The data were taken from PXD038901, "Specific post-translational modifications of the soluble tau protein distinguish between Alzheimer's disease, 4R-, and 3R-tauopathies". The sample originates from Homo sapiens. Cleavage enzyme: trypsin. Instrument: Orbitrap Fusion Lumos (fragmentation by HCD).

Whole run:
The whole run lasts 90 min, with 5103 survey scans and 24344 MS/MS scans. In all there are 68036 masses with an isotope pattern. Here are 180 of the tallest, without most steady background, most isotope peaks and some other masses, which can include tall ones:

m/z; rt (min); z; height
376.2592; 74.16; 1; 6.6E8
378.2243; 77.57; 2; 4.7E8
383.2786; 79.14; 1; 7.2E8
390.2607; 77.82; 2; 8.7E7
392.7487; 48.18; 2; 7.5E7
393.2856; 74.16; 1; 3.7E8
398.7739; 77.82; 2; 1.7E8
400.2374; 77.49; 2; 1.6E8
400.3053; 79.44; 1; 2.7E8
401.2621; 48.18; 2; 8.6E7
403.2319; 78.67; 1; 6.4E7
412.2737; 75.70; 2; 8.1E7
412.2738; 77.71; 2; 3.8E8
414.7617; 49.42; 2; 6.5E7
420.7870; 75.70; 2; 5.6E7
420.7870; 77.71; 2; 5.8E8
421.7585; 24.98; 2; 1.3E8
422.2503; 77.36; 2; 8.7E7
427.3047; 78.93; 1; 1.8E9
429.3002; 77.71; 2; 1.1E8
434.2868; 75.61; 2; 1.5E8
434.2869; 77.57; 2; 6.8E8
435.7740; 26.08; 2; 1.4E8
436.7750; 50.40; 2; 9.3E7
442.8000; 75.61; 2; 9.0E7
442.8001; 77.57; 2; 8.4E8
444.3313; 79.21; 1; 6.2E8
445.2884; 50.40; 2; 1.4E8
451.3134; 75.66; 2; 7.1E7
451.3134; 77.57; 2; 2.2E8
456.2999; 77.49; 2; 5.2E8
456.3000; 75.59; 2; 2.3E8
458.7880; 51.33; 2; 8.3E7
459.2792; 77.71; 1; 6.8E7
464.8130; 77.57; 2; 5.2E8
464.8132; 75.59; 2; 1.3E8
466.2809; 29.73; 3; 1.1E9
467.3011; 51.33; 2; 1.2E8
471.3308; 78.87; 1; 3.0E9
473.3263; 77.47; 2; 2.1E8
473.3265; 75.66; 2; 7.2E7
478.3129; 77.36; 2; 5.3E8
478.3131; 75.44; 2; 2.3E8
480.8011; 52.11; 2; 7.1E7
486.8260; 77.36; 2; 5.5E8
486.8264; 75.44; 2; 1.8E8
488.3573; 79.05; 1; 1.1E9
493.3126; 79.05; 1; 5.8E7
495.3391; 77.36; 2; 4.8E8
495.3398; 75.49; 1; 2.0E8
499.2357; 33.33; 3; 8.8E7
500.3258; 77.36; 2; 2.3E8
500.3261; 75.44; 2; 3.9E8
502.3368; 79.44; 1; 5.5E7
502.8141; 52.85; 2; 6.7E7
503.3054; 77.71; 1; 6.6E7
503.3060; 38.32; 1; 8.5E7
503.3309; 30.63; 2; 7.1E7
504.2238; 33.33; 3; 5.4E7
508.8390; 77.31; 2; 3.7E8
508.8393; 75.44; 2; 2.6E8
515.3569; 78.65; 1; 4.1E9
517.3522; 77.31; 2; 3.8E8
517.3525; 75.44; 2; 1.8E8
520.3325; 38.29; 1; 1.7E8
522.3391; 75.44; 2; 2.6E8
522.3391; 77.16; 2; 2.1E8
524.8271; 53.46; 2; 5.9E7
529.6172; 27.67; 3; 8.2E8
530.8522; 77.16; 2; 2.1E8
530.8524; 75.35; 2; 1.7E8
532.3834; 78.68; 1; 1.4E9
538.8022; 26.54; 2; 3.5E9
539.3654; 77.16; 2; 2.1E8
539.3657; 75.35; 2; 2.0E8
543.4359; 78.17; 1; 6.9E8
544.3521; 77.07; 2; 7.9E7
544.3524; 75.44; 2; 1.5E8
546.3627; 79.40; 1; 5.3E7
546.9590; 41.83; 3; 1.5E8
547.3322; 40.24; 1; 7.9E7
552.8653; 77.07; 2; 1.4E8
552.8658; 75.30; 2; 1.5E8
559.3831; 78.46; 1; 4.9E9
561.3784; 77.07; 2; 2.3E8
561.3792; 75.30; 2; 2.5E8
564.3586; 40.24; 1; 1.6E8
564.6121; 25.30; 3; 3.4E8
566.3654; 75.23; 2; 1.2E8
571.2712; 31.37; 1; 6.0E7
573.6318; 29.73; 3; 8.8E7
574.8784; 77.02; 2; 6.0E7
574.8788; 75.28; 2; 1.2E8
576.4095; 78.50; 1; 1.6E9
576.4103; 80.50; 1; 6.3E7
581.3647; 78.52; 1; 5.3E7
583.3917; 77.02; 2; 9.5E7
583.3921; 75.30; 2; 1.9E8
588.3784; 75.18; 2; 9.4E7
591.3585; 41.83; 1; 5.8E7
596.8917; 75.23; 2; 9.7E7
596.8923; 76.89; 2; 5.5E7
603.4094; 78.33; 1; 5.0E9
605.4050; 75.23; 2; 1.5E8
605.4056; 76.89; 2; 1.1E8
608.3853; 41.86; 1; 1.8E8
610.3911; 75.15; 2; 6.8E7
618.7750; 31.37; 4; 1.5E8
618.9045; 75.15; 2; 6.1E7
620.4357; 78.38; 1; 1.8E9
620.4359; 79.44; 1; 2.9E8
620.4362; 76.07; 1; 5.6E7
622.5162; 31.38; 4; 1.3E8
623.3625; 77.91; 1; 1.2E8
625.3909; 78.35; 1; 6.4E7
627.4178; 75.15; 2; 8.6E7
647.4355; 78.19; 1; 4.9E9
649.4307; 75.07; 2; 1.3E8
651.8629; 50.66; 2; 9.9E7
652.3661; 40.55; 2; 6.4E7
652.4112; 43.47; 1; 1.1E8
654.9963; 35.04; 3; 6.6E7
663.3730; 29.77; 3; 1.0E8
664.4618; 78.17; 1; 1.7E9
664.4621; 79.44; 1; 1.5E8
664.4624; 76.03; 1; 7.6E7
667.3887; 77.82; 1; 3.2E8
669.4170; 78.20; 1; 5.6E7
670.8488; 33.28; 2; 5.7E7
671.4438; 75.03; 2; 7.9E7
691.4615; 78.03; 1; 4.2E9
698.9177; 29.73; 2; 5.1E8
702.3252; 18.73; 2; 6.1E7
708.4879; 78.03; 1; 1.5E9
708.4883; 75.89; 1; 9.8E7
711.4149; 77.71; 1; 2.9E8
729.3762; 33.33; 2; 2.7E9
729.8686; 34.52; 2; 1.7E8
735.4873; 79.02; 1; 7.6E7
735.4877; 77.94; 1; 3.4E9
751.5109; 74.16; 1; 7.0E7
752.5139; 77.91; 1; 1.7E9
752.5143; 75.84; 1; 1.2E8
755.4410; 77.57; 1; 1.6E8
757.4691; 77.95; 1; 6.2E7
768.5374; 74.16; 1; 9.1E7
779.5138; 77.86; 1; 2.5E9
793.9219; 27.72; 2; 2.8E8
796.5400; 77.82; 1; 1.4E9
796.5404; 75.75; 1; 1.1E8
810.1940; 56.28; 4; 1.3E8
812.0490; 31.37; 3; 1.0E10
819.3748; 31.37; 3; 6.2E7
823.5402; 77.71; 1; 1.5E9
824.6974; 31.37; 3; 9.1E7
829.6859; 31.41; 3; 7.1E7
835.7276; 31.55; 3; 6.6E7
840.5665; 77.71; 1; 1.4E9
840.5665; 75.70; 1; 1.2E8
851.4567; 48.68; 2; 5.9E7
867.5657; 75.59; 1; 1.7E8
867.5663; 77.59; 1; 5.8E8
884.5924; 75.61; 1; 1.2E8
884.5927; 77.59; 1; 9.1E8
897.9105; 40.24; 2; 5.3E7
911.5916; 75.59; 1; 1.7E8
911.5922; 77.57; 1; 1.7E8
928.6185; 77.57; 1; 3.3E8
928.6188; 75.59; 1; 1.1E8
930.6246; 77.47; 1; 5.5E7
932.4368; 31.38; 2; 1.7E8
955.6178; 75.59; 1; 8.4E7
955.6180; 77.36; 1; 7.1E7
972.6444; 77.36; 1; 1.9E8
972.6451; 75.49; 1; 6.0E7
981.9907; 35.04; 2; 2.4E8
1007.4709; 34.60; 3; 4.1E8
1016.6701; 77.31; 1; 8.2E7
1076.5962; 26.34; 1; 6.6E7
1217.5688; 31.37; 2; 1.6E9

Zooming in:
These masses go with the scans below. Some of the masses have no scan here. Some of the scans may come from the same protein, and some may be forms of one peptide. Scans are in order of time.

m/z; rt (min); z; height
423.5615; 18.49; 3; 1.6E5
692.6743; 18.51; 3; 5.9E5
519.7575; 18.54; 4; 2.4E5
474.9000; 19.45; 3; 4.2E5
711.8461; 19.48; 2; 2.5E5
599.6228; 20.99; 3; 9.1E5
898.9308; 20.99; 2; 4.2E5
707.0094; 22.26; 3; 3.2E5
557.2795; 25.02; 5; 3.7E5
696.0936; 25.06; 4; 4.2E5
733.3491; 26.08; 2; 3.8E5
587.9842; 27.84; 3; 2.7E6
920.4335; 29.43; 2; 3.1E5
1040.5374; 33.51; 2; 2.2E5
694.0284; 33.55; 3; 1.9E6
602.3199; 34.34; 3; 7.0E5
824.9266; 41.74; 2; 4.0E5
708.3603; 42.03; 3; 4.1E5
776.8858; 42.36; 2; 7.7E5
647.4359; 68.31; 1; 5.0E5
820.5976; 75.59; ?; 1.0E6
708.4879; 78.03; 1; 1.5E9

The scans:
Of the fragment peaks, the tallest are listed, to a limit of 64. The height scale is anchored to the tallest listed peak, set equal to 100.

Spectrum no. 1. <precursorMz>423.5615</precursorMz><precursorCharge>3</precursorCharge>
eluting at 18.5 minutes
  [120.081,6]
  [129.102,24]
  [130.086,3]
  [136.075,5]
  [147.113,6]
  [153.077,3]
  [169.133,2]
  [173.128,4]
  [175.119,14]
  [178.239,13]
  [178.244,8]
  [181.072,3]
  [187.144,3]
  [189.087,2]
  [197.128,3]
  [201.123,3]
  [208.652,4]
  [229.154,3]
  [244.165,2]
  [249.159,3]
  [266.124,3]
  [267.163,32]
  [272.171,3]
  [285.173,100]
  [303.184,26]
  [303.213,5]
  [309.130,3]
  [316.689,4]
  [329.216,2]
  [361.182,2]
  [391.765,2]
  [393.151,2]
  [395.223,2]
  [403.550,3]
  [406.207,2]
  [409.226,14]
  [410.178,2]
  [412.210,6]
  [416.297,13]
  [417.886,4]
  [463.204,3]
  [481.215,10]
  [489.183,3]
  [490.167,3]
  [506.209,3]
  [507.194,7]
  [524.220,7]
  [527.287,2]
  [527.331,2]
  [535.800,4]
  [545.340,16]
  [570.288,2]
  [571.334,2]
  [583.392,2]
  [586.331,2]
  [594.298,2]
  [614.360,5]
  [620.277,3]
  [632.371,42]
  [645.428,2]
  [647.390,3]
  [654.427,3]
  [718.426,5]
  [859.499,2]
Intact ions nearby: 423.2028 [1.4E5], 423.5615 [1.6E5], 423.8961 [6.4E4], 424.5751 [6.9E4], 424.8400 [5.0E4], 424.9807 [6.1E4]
Possible sequences:
* (carb)-HQTNISELKR [90%]
Peaks accounted for:
153.077,a1
175.119,y1
181.072,b1
208.652,y3^2+
303.213,y2
309.130,b2
316.689,y5^2+
393.151,b3-NH3
410.178,b3
416.297,y3
417.886,precursor-NH3^3+
506.209,b4-H2O
507.194,b4-NH3
524.220,b4
527.331,y4-H2O
535.800,y9-H2O^2+
545.340,y4
614.360,y5-H2O
620.277,b5-NH3
632.371,y5
859.499,y7

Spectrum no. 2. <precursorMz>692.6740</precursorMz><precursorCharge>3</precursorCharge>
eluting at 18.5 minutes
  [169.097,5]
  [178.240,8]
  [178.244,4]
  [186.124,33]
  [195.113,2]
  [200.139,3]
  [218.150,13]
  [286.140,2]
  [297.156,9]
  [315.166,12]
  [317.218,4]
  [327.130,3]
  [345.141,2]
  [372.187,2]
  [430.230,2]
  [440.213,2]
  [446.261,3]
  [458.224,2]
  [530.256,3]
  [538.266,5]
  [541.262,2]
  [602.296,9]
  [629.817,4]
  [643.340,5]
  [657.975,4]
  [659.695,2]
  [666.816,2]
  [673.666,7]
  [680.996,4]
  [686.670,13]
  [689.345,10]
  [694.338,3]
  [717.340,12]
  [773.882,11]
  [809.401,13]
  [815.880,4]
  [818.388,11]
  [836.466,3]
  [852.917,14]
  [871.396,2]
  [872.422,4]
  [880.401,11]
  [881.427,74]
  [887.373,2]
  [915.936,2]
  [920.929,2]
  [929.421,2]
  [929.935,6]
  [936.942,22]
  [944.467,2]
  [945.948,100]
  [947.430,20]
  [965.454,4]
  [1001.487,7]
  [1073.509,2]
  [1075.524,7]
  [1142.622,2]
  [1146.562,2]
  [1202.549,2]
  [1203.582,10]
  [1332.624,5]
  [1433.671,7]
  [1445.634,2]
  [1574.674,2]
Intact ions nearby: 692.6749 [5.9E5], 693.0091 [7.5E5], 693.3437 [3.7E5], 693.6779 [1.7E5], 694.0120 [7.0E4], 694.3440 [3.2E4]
Possible sequences:
* GKEGSALTEGAKEEGGEEVAK [99%]
Peaks accounted for:
169.097,b2-NH3
186.124,b2
200.139,y2-H2O
218.150,y2
297.156,b3-H2O
315.166,b3
317.218,y3
345.141,internal-EGSA
372.187,b4
446.261,y4
458.224,internal-AKEE
530.256,b6
538.266,y10^2+
602.296,y12^2+
629.817,b13^2+
643.340,b7
666.816,y13^2+
673.666,y20^3+
686.670,precursor-H2O^3+
689.345,y7
694.338,b14^2+
717.340,y14^2+
773.882,y15^2+
809.401,y16^2+
815.880,b17^2+
818.388,y8
852.917,y17^2+
871.396,b18-H2O^2+
872.422,y18-H2O^2+
880.401,b18^2+
881.427,y18^2+
920.929,b19-H2O^2+
929.421,y9-H2O
929.935,b19^2+
936.942,y19-H2O^2+
945.948,y19^2+
947.430,y9
965.454,b20^2+
1001.487,b11
1075.524,y10
1146.562,y11
1203.582,y12
1332.624,y13
1433.671,y14

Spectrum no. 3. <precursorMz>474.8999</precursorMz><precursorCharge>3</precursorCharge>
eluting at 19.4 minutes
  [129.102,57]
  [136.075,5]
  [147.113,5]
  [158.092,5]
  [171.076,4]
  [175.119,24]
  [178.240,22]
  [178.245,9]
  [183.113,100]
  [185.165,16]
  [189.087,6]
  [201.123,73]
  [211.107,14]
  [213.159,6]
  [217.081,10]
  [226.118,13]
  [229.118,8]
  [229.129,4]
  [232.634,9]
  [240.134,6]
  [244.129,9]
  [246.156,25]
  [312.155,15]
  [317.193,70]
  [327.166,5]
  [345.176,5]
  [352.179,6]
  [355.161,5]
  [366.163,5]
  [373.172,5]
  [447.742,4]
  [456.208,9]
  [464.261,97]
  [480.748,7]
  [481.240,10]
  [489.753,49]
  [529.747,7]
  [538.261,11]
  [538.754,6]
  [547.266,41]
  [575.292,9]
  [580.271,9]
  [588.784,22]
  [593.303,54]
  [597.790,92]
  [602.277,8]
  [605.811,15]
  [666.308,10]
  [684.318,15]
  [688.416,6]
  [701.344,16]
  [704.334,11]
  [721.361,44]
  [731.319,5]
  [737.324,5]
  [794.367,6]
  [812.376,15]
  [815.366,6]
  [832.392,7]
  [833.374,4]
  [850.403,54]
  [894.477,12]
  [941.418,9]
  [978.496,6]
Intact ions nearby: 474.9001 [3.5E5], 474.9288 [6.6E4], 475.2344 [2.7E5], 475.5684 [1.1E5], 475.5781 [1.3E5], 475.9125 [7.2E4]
Possible sequences:
* EVTDKEQEFAAR [99%]
Peaks accounted for:
158.092,y1-NH3
175.119,y1
189.087,internal-TD-CO
201.123,a2
211.107,b2-H2O
217.081,internal-TD
229.118,b2
229.129,y2-NH3
232.634,y4^2+
244.129,internal-DK
246.156,y2
312.155,b3-H2O
317.193,y3
327.166,internal-TDK-H2O
345.176,internal-TDK
352.179,y6-H2O^2+
355.161,internal-DKE-H2O
373.172,internal-DKE
464.261,y4
480.748,y8-H2O^2+
481.240,y8-NH3^2+
489.753,y8^2+
538.261,y9-H2O^2+
538.754,y9-NH3^2+
547.266,y9^2+
575.292,y5-H2O
580.271,b10-H2O^2+
588.784,y10-H2O^2+
593.303,y5
597.790,y10^2+
684.318,b6-H2O
704.334,y6-NH3
721.361,y6
812.376,b7-H2O
832.392,y7-H2O
833.374,y7-NH3
850.403,y7
941.418,b8-H2O
978.496,y8

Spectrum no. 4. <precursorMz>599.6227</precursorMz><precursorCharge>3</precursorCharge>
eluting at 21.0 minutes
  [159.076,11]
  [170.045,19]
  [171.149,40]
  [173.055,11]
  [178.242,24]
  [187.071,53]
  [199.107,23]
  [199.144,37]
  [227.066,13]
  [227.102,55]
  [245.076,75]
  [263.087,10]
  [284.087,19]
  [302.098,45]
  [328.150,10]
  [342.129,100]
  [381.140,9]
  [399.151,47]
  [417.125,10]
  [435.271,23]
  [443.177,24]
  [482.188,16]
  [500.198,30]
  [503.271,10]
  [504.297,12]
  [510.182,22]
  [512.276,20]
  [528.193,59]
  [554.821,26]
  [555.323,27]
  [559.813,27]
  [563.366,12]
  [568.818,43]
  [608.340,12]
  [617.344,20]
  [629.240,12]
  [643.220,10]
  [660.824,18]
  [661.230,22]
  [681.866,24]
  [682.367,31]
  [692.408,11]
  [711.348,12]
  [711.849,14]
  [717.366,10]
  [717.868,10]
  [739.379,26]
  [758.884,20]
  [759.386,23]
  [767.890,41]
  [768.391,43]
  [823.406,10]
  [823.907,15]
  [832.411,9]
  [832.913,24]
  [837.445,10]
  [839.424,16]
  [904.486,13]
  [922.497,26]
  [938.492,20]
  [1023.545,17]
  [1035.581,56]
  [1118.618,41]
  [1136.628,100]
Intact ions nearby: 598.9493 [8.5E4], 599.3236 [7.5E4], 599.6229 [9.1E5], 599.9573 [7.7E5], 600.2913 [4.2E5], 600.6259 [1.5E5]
Possible sequences:
* VVVHKETEITPEDGED [99%]
Peaks accounted for:
159.076,internal-GE-CO
171.149,a2
173.055,internal-DG
187.071,internal-GE
199.107,internal-TP
199.144,b2
227.102,internal-PE
245.076,y2-H2O
263.087,y2
302.098,y3-H2O
328.150,internal-TPE
342.129,internal-PED
399.151,internal-PEDG
417.125,y4-H2O
435.271,b4
443.177,internal-TPED
528.193,internal-PEDGE
559.813,b10-H2O^2+
563.366,b5
568.818,b10^2+
608.340,b11-H2O^2+
617.344,b11^2+
643.220,y6-H2O
661.230,y6
681.866,b12^2+
682.367,b12^2+ isotope
692.408,b6
739.379,b13^2+
758.884,b14-H2O^2+
759.386,b14-H2O^2+ isotope
767.890,b14^2+
768.391,b14^2+ isotope
823.406,b15-H2O^2+
823.907,b15-H2O^2+ isotope
832.411,b15^2+
904.486,b8-H2O
922.497,b8
1035.581,b9
1118.618,b10-H2O
1136.628,b10

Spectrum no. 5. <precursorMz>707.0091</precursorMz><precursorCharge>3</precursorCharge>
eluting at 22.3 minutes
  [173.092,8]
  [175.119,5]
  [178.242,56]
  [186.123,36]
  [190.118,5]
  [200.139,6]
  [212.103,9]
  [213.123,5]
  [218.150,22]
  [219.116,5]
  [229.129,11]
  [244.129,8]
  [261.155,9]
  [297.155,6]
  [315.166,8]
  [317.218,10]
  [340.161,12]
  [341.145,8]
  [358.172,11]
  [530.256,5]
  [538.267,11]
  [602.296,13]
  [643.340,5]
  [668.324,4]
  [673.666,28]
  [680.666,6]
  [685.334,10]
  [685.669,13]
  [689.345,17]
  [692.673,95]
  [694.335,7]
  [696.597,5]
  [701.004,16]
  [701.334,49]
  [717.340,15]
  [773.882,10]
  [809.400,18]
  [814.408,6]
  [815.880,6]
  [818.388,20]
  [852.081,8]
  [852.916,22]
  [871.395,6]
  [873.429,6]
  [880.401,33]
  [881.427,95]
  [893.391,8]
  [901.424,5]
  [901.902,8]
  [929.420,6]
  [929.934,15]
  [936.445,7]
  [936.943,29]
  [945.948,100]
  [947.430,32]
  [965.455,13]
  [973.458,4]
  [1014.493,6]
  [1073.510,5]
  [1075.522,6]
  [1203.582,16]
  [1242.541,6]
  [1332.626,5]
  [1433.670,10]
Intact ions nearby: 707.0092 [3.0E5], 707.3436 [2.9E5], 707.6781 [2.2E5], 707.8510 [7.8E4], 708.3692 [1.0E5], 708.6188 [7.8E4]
Possible sequences:
* (carb)-GKEGSALTEGAKEEGGEEVAK [50%]
* GK(carb)EGSALTEGAKEEGGEEVAK [35%]
The fragments leave the site open.
Peaks accounted for, assuming the first:
200.139,y2-H2O
212.103,b2-NH3
218.150,y2
229.129,b2
297.155,internal-KEG-H2O
315.166,internal-KEG
317.218,y3
340.161,b3-H2O
341.145,b3-NH3
358.172,b3
538.267,y10^2+
602.296,y12^2+
673.666,y20^3+
689.345,y7
701.004,precursor-H2O^3+
701.334,precursor-NH3^3+
717.340,y14^2+
773.882,y15^2+
809.400,y16^2+
818.388,y8
852.916,y17^2+
881.427,y18^2+
893.391,b18-NH3^2+
901.902,b18^2+
929.420,y9-H2O
936.943,y19-H2O^2+
945.948,y19^2+
947.430,y9
973.458,b10
1075.522,y10
1203.582,y12
1332.626,y13
1433.670,y14

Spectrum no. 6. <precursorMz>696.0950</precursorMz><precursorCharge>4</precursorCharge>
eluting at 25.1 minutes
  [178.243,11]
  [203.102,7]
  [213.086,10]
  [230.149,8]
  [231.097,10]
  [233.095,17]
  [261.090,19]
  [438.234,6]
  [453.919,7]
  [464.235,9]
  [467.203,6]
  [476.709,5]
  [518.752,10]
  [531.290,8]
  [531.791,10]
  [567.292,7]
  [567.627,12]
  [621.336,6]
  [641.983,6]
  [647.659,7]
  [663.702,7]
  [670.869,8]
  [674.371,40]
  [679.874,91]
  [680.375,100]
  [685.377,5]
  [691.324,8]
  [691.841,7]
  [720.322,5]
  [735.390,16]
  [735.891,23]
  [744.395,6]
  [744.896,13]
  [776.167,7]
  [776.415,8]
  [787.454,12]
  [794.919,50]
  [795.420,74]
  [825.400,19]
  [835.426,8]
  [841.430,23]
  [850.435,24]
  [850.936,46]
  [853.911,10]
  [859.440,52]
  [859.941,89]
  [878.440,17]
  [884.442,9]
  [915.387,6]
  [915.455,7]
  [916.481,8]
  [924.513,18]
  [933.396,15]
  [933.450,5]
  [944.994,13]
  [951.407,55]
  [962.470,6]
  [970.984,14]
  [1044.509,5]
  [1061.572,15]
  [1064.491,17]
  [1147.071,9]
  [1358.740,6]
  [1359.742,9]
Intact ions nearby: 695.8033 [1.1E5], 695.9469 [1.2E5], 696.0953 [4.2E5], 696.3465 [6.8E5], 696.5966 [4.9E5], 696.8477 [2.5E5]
Possible sequences:
* METKTESSGIETEPTVHHLPLSTEK [99%]
Peaks accounted for:
203.102,internal-ET-CO
213.086,internal-ET-H2O
230.149,internal-TK
231.097,internal-ET
233.095,a2
261.090,b2
464.235,y4
467.203,b9-H2O^2+
531.290,y9^2+
531.791,y9^2+ isotope
670.869,y12-H2O^2+
674.371,y6
679.874,y12^2+
680.375,y12^2+ isotope
685.377,internal-PTVHHL
691.841,precursor-NH3^4+
720.322,b6
735.390,y13-H2O^2+
735.891,y13-H2O^2+ isotope
744.395,y13^2+
787.454,y7
794.919,y14^2+
795.420,y14^2+ isotope
850.435,y15-H2O^2+
850.936,y15-H2O^2+ isotope
859.440,y15^2+
859.941,y15^2+ isotope
924.513,y8
933.396,b9-H2O
951.407,b9
1061.572,y9
1064.491,b10
1358.740,y12
1359.742,y12 isotope

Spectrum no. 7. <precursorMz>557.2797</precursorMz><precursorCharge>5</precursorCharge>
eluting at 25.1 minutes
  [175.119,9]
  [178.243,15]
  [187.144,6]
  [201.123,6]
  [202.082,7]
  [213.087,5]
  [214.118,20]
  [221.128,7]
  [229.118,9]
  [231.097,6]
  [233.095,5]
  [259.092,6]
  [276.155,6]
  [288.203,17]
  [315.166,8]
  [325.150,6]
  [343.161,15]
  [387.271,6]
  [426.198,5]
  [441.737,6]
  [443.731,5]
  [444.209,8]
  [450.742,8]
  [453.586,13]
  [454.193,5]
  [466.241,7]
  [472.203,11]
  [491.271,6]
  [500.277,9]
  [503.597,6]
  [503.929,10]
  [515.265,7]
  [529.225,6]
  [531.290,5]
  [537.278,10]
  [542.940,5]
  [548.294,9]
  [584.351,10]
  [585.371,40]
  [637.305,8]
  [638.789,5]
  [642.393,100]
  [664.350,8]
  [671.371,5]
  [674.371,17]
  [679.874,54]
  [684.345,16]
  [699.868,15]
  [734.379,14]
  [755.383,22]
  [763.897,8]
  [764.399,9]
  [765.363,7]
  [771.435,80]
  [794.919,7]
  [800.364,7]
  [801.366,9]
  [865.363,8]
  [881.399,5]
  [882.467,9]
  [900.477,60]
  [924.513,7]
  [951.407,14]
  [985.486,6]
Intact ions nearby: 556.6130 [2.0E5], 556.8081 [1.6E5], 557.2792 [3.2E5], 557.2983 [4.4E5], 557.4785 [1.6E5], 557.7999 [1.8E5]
Possible sequences:
* METKTESSGIETEPTVHHLPLSTEK as its M+1 isotope [90%]
Peaks accounted for:
233.095,a2
276.155,y2
453.586,y12^3+
531.290,y9^2+
638.789,b12-H2O^2+
674.371,y6
679.874,y12^2+
794.919,y14^2+
924.513,y8
951.407,b9

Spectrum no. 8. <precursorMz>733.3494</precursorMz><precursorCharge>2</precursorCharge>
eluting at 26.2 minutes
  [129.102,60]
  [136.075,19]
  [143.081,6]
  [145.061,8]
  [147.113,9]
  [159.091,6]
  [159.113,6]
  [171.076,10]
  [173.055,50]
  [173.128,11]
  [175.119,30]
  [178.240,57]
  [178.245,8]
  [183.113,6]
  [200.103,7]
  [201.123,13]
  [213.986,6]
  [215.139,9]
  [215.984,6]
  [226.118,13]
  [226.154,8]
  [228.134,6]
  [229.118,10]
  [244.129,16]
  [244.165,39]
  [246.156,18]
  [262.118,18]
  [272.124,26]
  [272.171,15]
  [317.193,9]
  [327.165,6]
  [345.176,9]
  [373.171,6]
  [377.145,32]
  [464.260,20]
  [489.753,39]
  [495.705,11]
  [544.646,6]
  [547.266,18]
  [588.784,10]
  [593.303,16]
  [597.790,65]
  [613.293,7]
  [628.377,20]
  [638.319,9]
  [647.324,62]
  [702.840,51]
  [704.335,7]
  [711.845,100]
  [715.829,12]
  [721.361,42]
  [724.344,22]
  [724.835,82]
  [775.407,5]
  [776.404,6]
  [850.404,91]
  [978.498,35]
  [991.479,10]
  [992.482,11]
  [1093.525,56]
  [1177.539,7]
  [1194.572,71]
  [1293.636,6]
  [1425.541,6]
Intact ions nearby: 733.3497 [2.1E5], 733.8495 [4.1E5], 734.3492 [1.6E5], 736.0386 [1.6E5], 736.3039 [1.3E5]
Relative to scan 3, the neutral mass is about 43.01 Da heavier. The peaks in common include scan 3's y4, y5, y6, y7, y8, y8^2+, y9^2+ and y10^2+. Moved by the same mass: scan 3's b2 to 272.124.
Possible sequences:
* (carb)-EVTDKEQEFAAR [90%]
Peaks accounted for:
143.081,internal-AA
145.061,a1
173.055,b1
173.128,internal-VT-CO
175.119,y1
183.113,internal-VT-H2O
201.123,internal-VT
244.129,a2
246.156,y2
272.124,b2
317.193,y3
345.176,a3
373.171,b3
464.260,y4
489.753,y8^2+
547.266,y9^2+
588.784,y10-H2O^2+
593.303,y5
597.790,y10^2+
638.319,y11-H2O^2+
647.324,y11^2+
704.335,y6-NH3
721.361,y6
724.344,precursor-H2O^2+
724.835,precursor-NH3^2+
850.404,y7
978.498,y8
1093.525,y9
1177.539,y10-NH3
1194.572,y10
1293.636,y11

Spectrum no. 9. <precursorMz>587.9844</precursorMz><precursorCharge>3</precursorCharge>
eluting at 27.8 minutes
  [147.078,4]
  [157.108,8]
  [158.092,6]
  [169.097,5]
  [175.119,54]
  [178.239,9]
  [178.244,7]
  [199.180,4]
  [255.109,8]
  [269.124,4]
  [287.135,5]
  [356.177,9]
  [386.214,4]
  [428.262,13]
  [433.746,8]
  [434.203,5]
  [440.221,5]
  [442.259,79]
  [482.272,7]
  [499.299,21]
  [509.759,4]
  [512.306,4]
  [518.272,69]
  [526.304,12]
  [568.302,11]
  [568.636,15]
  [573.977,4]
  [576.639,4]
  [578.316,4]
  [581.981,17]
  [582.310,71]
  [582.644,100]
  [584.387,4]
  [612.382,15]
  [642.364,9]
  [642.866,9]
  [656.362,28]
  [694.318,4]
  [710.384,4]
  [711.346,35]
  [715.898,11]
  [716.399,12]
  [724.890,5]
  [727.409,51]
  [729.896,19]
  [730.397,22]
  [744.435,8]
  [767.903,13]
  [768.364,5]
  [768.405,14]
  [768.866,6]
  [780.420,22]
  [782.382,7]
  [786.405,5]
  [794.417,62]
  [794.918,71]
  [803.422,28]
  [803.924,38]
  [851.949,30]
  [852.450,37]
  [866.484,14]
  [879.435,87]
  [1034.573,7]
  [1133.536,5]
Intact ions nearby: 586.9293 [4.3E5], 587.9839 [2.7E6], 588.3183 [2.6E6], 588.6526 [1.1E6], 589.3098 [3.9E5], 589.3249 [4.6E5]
Possible sequences:
* RASALIDRPAPYFER [99%]
Peaks accounted for:
157.108,y1-H2O
158.092,b3^2+
169.097,internal-PA
175.119,y1
287.135,y2-NH3
356.177,y5^2+
386.214,b4
433.746,b8-NH3^2+
434.203,y3-NH3
440.221,y7^2+
442.259,b8^2+
482.272,b5-NH3
499.299,b5
509.759,y8-NH3^2+
518.272,y8^2+
526.304,b10^2+
581.981,precursor-H2O^3+
582.310,precursor-NH3^3+
582.644,precursor-NH3^3+ isotope
584.387,a6
612.382,b6
656.362,b12^2+
694.318,y5-NH3
710.384,b7-NH3
711.346,y5
727.409,b7
729.896,b13^2+
730.397,b13^2+ isotope
767.903,y13^2+
768.405,y13^2+ isotope
782.382,y6
794.417,b14^2+
794.918,b14^2+ isotope
803.422,y14^2+
803.924,y14^2+ isotope
866.484,b8-NH3
879.435,y7
1034.573,b10-NH3
1133.536,y9-NH3

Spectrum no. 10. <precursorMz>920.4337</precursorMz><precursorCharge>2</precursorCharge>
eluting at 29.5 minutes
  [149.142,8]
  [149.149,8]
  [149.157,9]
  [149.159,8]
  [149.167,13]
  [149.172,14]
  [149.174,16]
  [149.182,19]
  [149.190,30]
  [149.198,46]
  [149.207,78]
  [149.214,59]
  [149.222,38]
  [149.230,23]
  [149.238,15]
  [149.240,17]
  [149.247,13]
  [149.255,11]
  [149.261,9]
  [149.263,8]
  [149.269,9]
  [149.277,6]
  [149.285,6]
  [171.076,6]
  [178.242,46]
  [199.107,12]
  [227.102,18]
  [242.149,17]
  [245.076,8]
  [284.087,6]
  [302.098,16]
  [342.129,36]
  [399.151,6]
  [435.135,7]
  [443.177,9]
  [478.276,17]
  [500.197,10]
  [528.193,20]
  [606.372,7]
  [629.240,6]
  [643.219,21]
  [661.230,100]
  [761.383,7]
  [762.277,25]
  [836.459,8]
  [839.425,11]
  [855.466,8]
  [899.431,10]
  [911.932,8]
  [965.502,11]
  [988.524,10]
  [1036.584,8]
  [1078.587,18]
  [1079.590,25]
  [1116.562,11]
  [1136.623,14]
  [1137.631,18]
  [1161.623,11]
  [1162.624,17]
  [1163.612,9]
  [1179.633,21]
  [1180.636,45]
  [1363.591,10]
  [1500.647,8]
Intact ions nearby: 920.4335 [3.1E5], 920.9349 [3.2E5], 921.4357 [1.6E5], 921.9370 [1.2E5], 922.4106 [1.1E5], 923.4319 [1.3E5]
Against scan 4, this peptide measures about 43.01 Da heavier. Shared peaks include scan 4's y6. Shifted by that mass: that scan's b2 to 242.149, b4 to 478.276, b5 to 606.372, b8 to 965.502, b9 to 1078.587.
Possible sequences:
* (carb)-VVVHKETEITPEDGED [85%]
Peaks accounted for:
242.149,b2
245.076,y2-H2O
302.098,y3-H2O
342.129,internal-PED
399.151,internal-PEDG
435.135,y4
443.177,internal-TPED
478.276,b4
528.193,internal-PEDGE
606.372,b5
643.219,y6-H2O
661.230,y6
762.277,y7
836.459,b7
965.502,b8
1078.587,b9
1161.623,b10-H2O
1179.633,b10

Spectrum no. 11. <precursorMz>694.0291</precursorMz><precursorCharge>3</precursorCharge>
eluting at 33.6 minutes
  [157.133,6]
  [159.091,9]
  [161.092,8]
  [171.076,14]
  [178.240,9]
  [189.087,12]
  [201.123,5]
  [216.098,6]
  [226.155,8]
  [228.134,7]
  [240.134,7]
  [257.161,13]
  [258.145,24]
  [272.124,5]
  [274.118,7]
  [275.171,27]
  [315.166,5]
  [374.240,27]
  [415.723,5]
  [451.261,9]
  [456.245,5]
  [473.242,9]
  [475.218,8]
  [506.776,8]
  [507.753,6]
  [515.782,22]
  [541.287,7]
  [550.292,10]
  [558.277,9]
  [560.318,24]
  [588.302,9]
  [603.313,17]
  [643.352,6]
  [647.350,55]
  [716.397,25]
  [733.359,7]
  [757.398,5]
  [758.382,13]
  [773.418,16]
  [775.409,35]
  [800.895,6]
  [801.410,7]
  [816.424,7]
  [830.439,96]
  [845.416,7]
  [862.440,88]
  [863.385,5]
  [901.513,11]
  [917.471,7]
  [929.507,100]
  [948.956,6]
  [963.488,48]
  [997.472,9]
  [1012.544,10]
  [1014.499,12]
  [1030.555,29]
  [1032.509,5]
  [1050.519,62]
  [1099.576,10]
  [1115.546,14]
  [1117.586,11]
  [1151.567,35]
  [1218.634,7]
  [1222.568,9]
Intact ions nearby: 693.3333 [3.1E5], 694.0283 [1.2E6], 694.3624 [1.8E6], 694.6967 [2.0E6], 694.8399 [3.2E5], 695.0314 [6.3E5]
Possible sequences:
* KPTEFIGGVTSTSQSWVQK [99%]
Peaks accounted for:
159.091,Imm-W
161.092,internal-TS-CO
171.076,internal-TS-H2O
189.087,internal-TS
201.123,internal-VT
216.098,internal-SQ
226.155,b2
228.134,internal-VQ
257.161,y2-H2O
258.145,y2-NH3
274.118,internal-SW
275.171,y2
315.166,internal-GGVT
374.240,y3
415.723,b8^2+
456.245,b4
473.242,y8-H2O^2+
475.218,internal-PTEF
506.776,b10-H2O^2+
515.782,b10^2+
550.292,b11-H2O^2+
560.318,y4
588.302,internal-PTEFI
603.313,b5
647.350,y5
716.397,b6
757.398,y6-H2O
758.382,y6-NH3
773.418,b7
775.409,y6
830.439,b8
845.416,y7-NH3
862.440,y7
901.513,a9
929.507,b9
963.488,y8
1012.544,b10-H2O
1030.555,b10
1032.509,y9-H2O
1050.519,y9
1099.576,b11-H2O
1117.586,b11
1151.567,y10
1218.634,b12

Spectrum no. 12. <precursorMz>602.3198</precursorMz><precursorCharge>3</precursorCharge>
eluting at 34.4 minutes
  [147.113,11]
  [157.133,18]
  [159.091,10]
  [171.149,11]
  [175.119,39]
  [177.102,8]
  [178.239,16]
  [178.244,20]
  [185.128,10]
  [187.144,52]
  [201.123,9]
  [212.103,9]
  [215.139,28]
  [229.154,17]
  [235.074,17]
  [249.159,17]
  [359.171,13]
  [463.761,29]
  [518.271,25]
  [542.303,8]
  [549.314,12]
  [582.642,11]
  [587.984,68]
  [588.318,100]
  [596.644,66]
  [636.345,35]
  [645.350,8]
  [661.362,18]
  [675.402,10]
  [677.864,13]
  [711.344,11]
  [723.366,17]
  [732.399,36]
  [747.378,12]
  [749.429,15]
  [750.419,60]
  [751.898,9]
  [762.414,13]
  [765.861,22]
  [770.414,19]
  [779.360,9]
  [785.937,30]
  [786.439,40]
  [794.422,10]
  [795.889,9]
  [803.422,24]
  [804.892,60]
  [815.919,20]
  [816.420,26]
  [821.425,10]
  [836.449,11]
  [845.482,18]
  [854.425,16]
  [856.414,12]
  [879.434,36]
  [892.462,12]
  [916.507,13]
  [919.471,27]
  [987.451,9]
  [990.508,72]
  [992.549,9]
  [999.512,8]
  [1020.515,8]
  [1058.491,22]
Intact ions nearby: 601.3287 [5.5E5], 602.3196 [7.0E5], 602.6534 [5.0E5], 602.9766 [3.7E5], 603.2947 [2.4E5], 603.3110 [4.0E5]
Compared with scan 9, the neutral mass is about 43.01 Da heavier. Shared peaks include that scan's y1, y5, y7, y8^2+ and y14^2+. Shifted by that mass, divided by the ion's charge: scan 9's b5 to 542.303, b7 to 770.414, b8^2+ to 463.761, b12^2+ to 677.864, b14^2+ to 815.919.
Possible sequences:
* (carb)-RASALIDRPAPYFER [65%]
Peaks accounted for:
175.119,y1
463.761,b8^2+
518.271,y8^2+
542.303,b5
596.644,precursor-NH3^3+
677.864,b12^2+
711.344,y5
770.414,b7
794.422,y14-H2O^2+
803.422,y14^2+
815.919,b14^2+
816.420,b14^2+ isotope
879.434,y7

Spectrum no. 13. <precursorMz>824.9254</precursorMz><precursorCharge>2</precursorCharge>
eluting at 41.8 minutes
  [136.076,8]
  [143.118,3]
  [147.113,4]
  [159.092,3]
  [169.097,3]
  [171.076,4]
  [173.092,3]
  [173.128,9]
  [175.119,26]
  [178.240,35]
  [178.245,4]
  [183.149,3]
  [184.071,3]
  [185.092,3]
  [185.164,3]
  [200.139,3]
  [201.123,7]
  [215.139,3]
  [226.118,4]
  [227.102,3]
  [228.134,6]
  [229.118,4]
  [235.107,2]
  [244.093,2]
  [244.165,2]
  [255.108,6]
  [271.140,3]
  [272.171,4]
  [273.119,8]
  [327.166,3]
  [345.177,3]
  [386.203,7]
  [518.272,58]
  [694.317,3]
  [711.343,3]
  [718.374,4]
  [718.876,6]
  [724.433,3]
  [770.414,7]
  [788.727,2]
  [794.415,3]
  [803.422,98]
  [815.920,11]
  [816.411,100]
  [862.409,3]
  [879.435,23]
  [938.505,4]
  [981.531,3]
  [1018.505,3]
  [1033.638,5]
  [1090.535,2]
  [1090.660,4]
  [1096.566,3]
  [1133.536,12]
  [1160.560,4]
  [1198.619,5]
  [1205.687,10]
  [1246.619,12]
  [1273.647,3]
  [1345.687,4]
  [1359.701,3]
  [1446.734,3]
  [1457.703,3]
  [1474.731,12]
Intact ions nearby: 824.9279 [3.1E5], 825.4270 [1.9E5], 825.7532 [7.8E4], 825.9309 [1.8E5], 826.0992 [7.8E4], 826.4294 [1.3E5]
Against scan 9, the neutral mass is about 113.10 Da lighter. The peaks in common include that scan's y1, y5, y7 and y8^2+. Moved by the same mass: scan 9's b4 to 273.119 (b3 here), b5 to 386.203 (b4 here).
Possible sequences:
* (carb)-ASALIDRPAPYFER [85%]
Peaks accounted for:
136.076,Imm-Y
169.097,internal-PA
175.119,y1
184.071,b2-H2O
201.123,internal-ID-CO
229.118,internal-ID
255.108,b3-H2O
273.119,b3
386.203,b4
518.272,y8^2+
694.317,y5-NH3
711.343,y5
770.414,b7
815.920,precursor-H2O^2+
816.411,precursor-NH3^2+
862.409,y7-NH3
879.435,y7
938.505,b9
1018.505,y8-NH3
1133.536,y9-NH3
1198.619,b11
1246.619,y10-NH3
1345.687,b12
1359.701,y11-NH3
1446.734,a13
1457.703,b13-NH3
1474.731,b13

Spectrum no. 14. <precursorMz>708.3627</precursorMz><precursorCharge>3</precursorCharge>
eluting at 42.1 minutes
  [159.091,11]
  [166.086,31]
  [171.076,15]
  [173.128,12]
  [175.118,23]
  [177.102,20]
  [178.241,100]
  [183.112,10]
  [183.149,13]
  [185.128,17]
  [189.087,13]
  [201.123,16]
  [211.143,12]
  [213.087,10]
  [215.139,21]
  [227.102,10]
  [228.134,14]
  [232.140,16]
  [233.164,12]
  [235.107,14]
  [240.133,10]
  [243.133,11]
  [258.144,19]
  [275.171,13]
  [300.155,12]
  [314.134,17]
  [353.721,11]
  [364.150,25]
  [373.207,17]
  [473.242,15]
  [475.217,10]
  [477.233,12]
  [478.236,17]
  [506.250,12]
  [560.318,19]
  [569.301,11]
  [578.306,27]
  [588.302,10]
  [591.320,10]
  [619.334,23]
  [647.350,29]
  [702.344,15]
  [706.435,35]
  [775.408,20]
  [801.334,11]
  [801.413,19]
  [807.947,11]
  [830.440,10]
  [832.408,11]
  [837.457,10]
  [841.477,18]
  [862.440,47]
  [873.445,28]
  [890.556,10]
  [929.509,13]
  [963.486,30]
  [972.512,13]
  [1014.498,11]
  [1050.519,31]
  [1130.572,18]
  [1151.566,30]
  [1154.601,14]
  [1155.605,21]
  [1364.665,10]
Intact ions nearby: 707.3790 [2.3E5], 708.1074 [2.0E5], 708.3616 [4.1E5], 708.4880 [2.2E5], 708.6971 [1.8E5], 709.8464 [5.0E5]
Against scan 11, the neutral mass is about 43.00 Da heavier. Recurring here: that scan's y2, y4, y5, y6, y7, y8, y9 and y10. Shifted by that mass: that scan's b8 to 873.445, b9 to 972.512.
Possible sequences:
* (carb)-KPTEFIGGVTSTSQSWVQK [70%]
* K(carb)PTEFIGGVTSTSQSWVQK [10%]
The fragments leave the site open.
Peaks accounted for, assuming the first:
159.091,Imm-W
228.134,internal-IGG
258.144,y2-NH3
275.171,y2
473.242,y8-H2O^2+
475.217,internal-PTEF
560.318,y4
588.302,internal-PTEFI
647.350,y5
775.408,y6
862.440,y7
873.445,b8
963.486,y8
972.512,b9
1050.519,y9
1151.566,y10
1364.665,y13

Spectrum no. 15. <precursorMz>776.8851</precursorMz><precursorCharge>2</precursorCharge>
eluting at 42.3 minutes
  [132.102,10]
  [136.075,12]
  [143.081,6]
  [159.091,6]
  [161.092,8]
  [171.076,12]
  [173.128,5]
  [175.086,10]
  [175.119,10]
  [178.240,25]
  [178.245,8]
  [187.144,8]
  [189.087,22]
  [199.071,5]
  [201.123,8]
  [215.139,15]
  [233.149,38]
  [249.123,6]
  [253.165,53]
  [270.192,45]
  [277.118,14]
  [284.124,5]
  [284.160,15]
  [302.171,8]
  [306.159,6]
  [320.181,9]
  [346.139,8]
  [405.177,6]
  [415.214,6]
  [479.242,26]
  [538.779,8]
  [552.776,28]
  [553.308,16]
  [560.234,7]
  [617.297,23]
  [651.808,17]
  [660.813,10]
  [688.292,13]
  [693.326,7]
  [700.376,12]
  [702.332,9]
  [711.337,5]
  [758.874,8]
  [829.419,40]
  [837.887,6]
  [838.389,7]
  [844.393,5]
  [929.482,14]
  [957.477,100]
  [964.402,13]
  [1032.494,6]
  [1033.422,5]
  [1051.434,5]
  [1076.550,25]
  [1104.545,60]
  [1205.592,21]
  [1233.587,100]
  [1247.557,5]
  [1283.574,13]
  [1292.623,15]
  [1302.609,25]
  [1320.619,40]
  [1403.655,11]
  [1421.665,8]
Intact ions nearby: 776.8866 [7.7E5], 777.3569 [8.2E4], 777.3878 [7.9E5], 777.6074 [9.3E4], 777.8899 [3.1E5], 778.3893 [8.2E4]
Possible sequences:
* IRPGEFEQFESTI [99%]
Peaks accounted for:
132.102,y1
161.092,internal-ST-CO
171.076,internal-ST-H2O
189.087,internal-ST
215.139,y2-H2O
233.149,y2
249.123,internal-EF-CO
253.165,b2-NH3
270.192,b2
277.118,internal-EF
284.124,internal-PGE
302.171,y3-H2O
320.181,y3
405.177,internal-FEQ
415.214,b7^2+
479.242,b8^2+
552.776,b9^2+
553.308,b5
560.234,internal-PGEFE
617.297,b10^2+
651.808,b11-H2O^2+
660.813,b11^2+
688.292,internal-PGEFEQ
700.376,b6
702.332,b12-H2O^2+
711.337,b12^2+
829.419,b7
929.482,a8
957.477,b8
1076.550,a9
1104.545,b9
1205.592,a10
1233.587,b10
1283.574,y11
1292.623,a11
1302.609,b11-H2O
1320.619,b11
1403.655,b12-H2O
1421.665,b12

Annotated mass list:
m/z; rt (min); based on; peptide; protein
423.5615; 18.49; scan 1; (carb)-HQTNISELKR; EPB41L3
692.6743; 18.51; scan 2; GKEGSALTEGAKEEGGEEVAK; EPB41L3
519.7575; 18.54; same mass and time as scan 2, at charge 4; GKEGSALTEGAKEEGGEEVAK; EPB41L3
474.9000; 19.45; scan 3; EVTDKEQEFAAR; EPB41L3
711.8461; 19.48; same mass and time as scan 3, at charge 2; EVTDKEQEFAAR; EPB41L3
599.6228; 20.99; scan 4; VVVHKETEITPEDGED; EPB41L3
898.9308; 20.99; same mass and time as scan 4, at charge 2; VVVHKETEITPEDGED; EPB41L3
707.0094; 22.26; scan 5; (carb)-GKEGSALTEGAKEEGGEEVAK (site uncertain); EPB41L3
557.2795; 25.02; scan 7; METKTESSGIETEPTVHHLPLSTEK as its M+1 isotope; EPB41L3
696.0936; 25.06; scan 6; METKTESSGIETEPTVHHLPLSTEK; EPB41L3
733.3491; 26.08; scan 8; (carb)-EVTDKEQEFAAR; EPB41L3
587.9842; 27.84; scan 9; RASALIDRPAPYFER; EPB41L3
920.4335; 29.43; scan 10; (carb)-VVVHKETEITPEDGED; EPB41L3
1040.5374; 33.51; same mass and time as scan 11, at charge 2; KPTEFIGGVTSTSQSWVQK; EPB41L3
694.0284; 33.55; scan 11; KPTEFIGGVTSTSQSWVQK; EPB41L3
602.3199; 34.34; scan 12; (carb)-RASALIDRPAPYFER (uncertain); EPB41L3, if the peptide is right
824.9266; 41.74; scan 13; (carb)-ASALIDRPAPYFER; EPB41L3
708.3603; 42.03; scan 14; (carb)-KPTEFIGGVTSTSQSWVQK (uncertain); EPB41L3, if the peptide is right
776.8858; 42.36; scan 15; IRPGEFEQFESTI; EPB41L3
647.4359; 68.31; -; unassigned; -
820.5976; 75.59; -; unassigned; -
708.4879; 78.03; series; likely an ethoxylated polymer, in a series 44.026 Da apart in neutral mass; -

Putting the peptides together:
- Scans 1, 2, 3, 4, 5, 6, 7, 8, 9, 10, 11, 13 and 15: 9 peptides of Band 4.1-like protein 3 (EPB41L3, Q9Y2J2). These scans cover residues 61-72, 351-363, 418-432, 731-740, 807-850, 891-911 and 1072-1087 of its 1087 residues. Scans 12 and 14 may belong here too.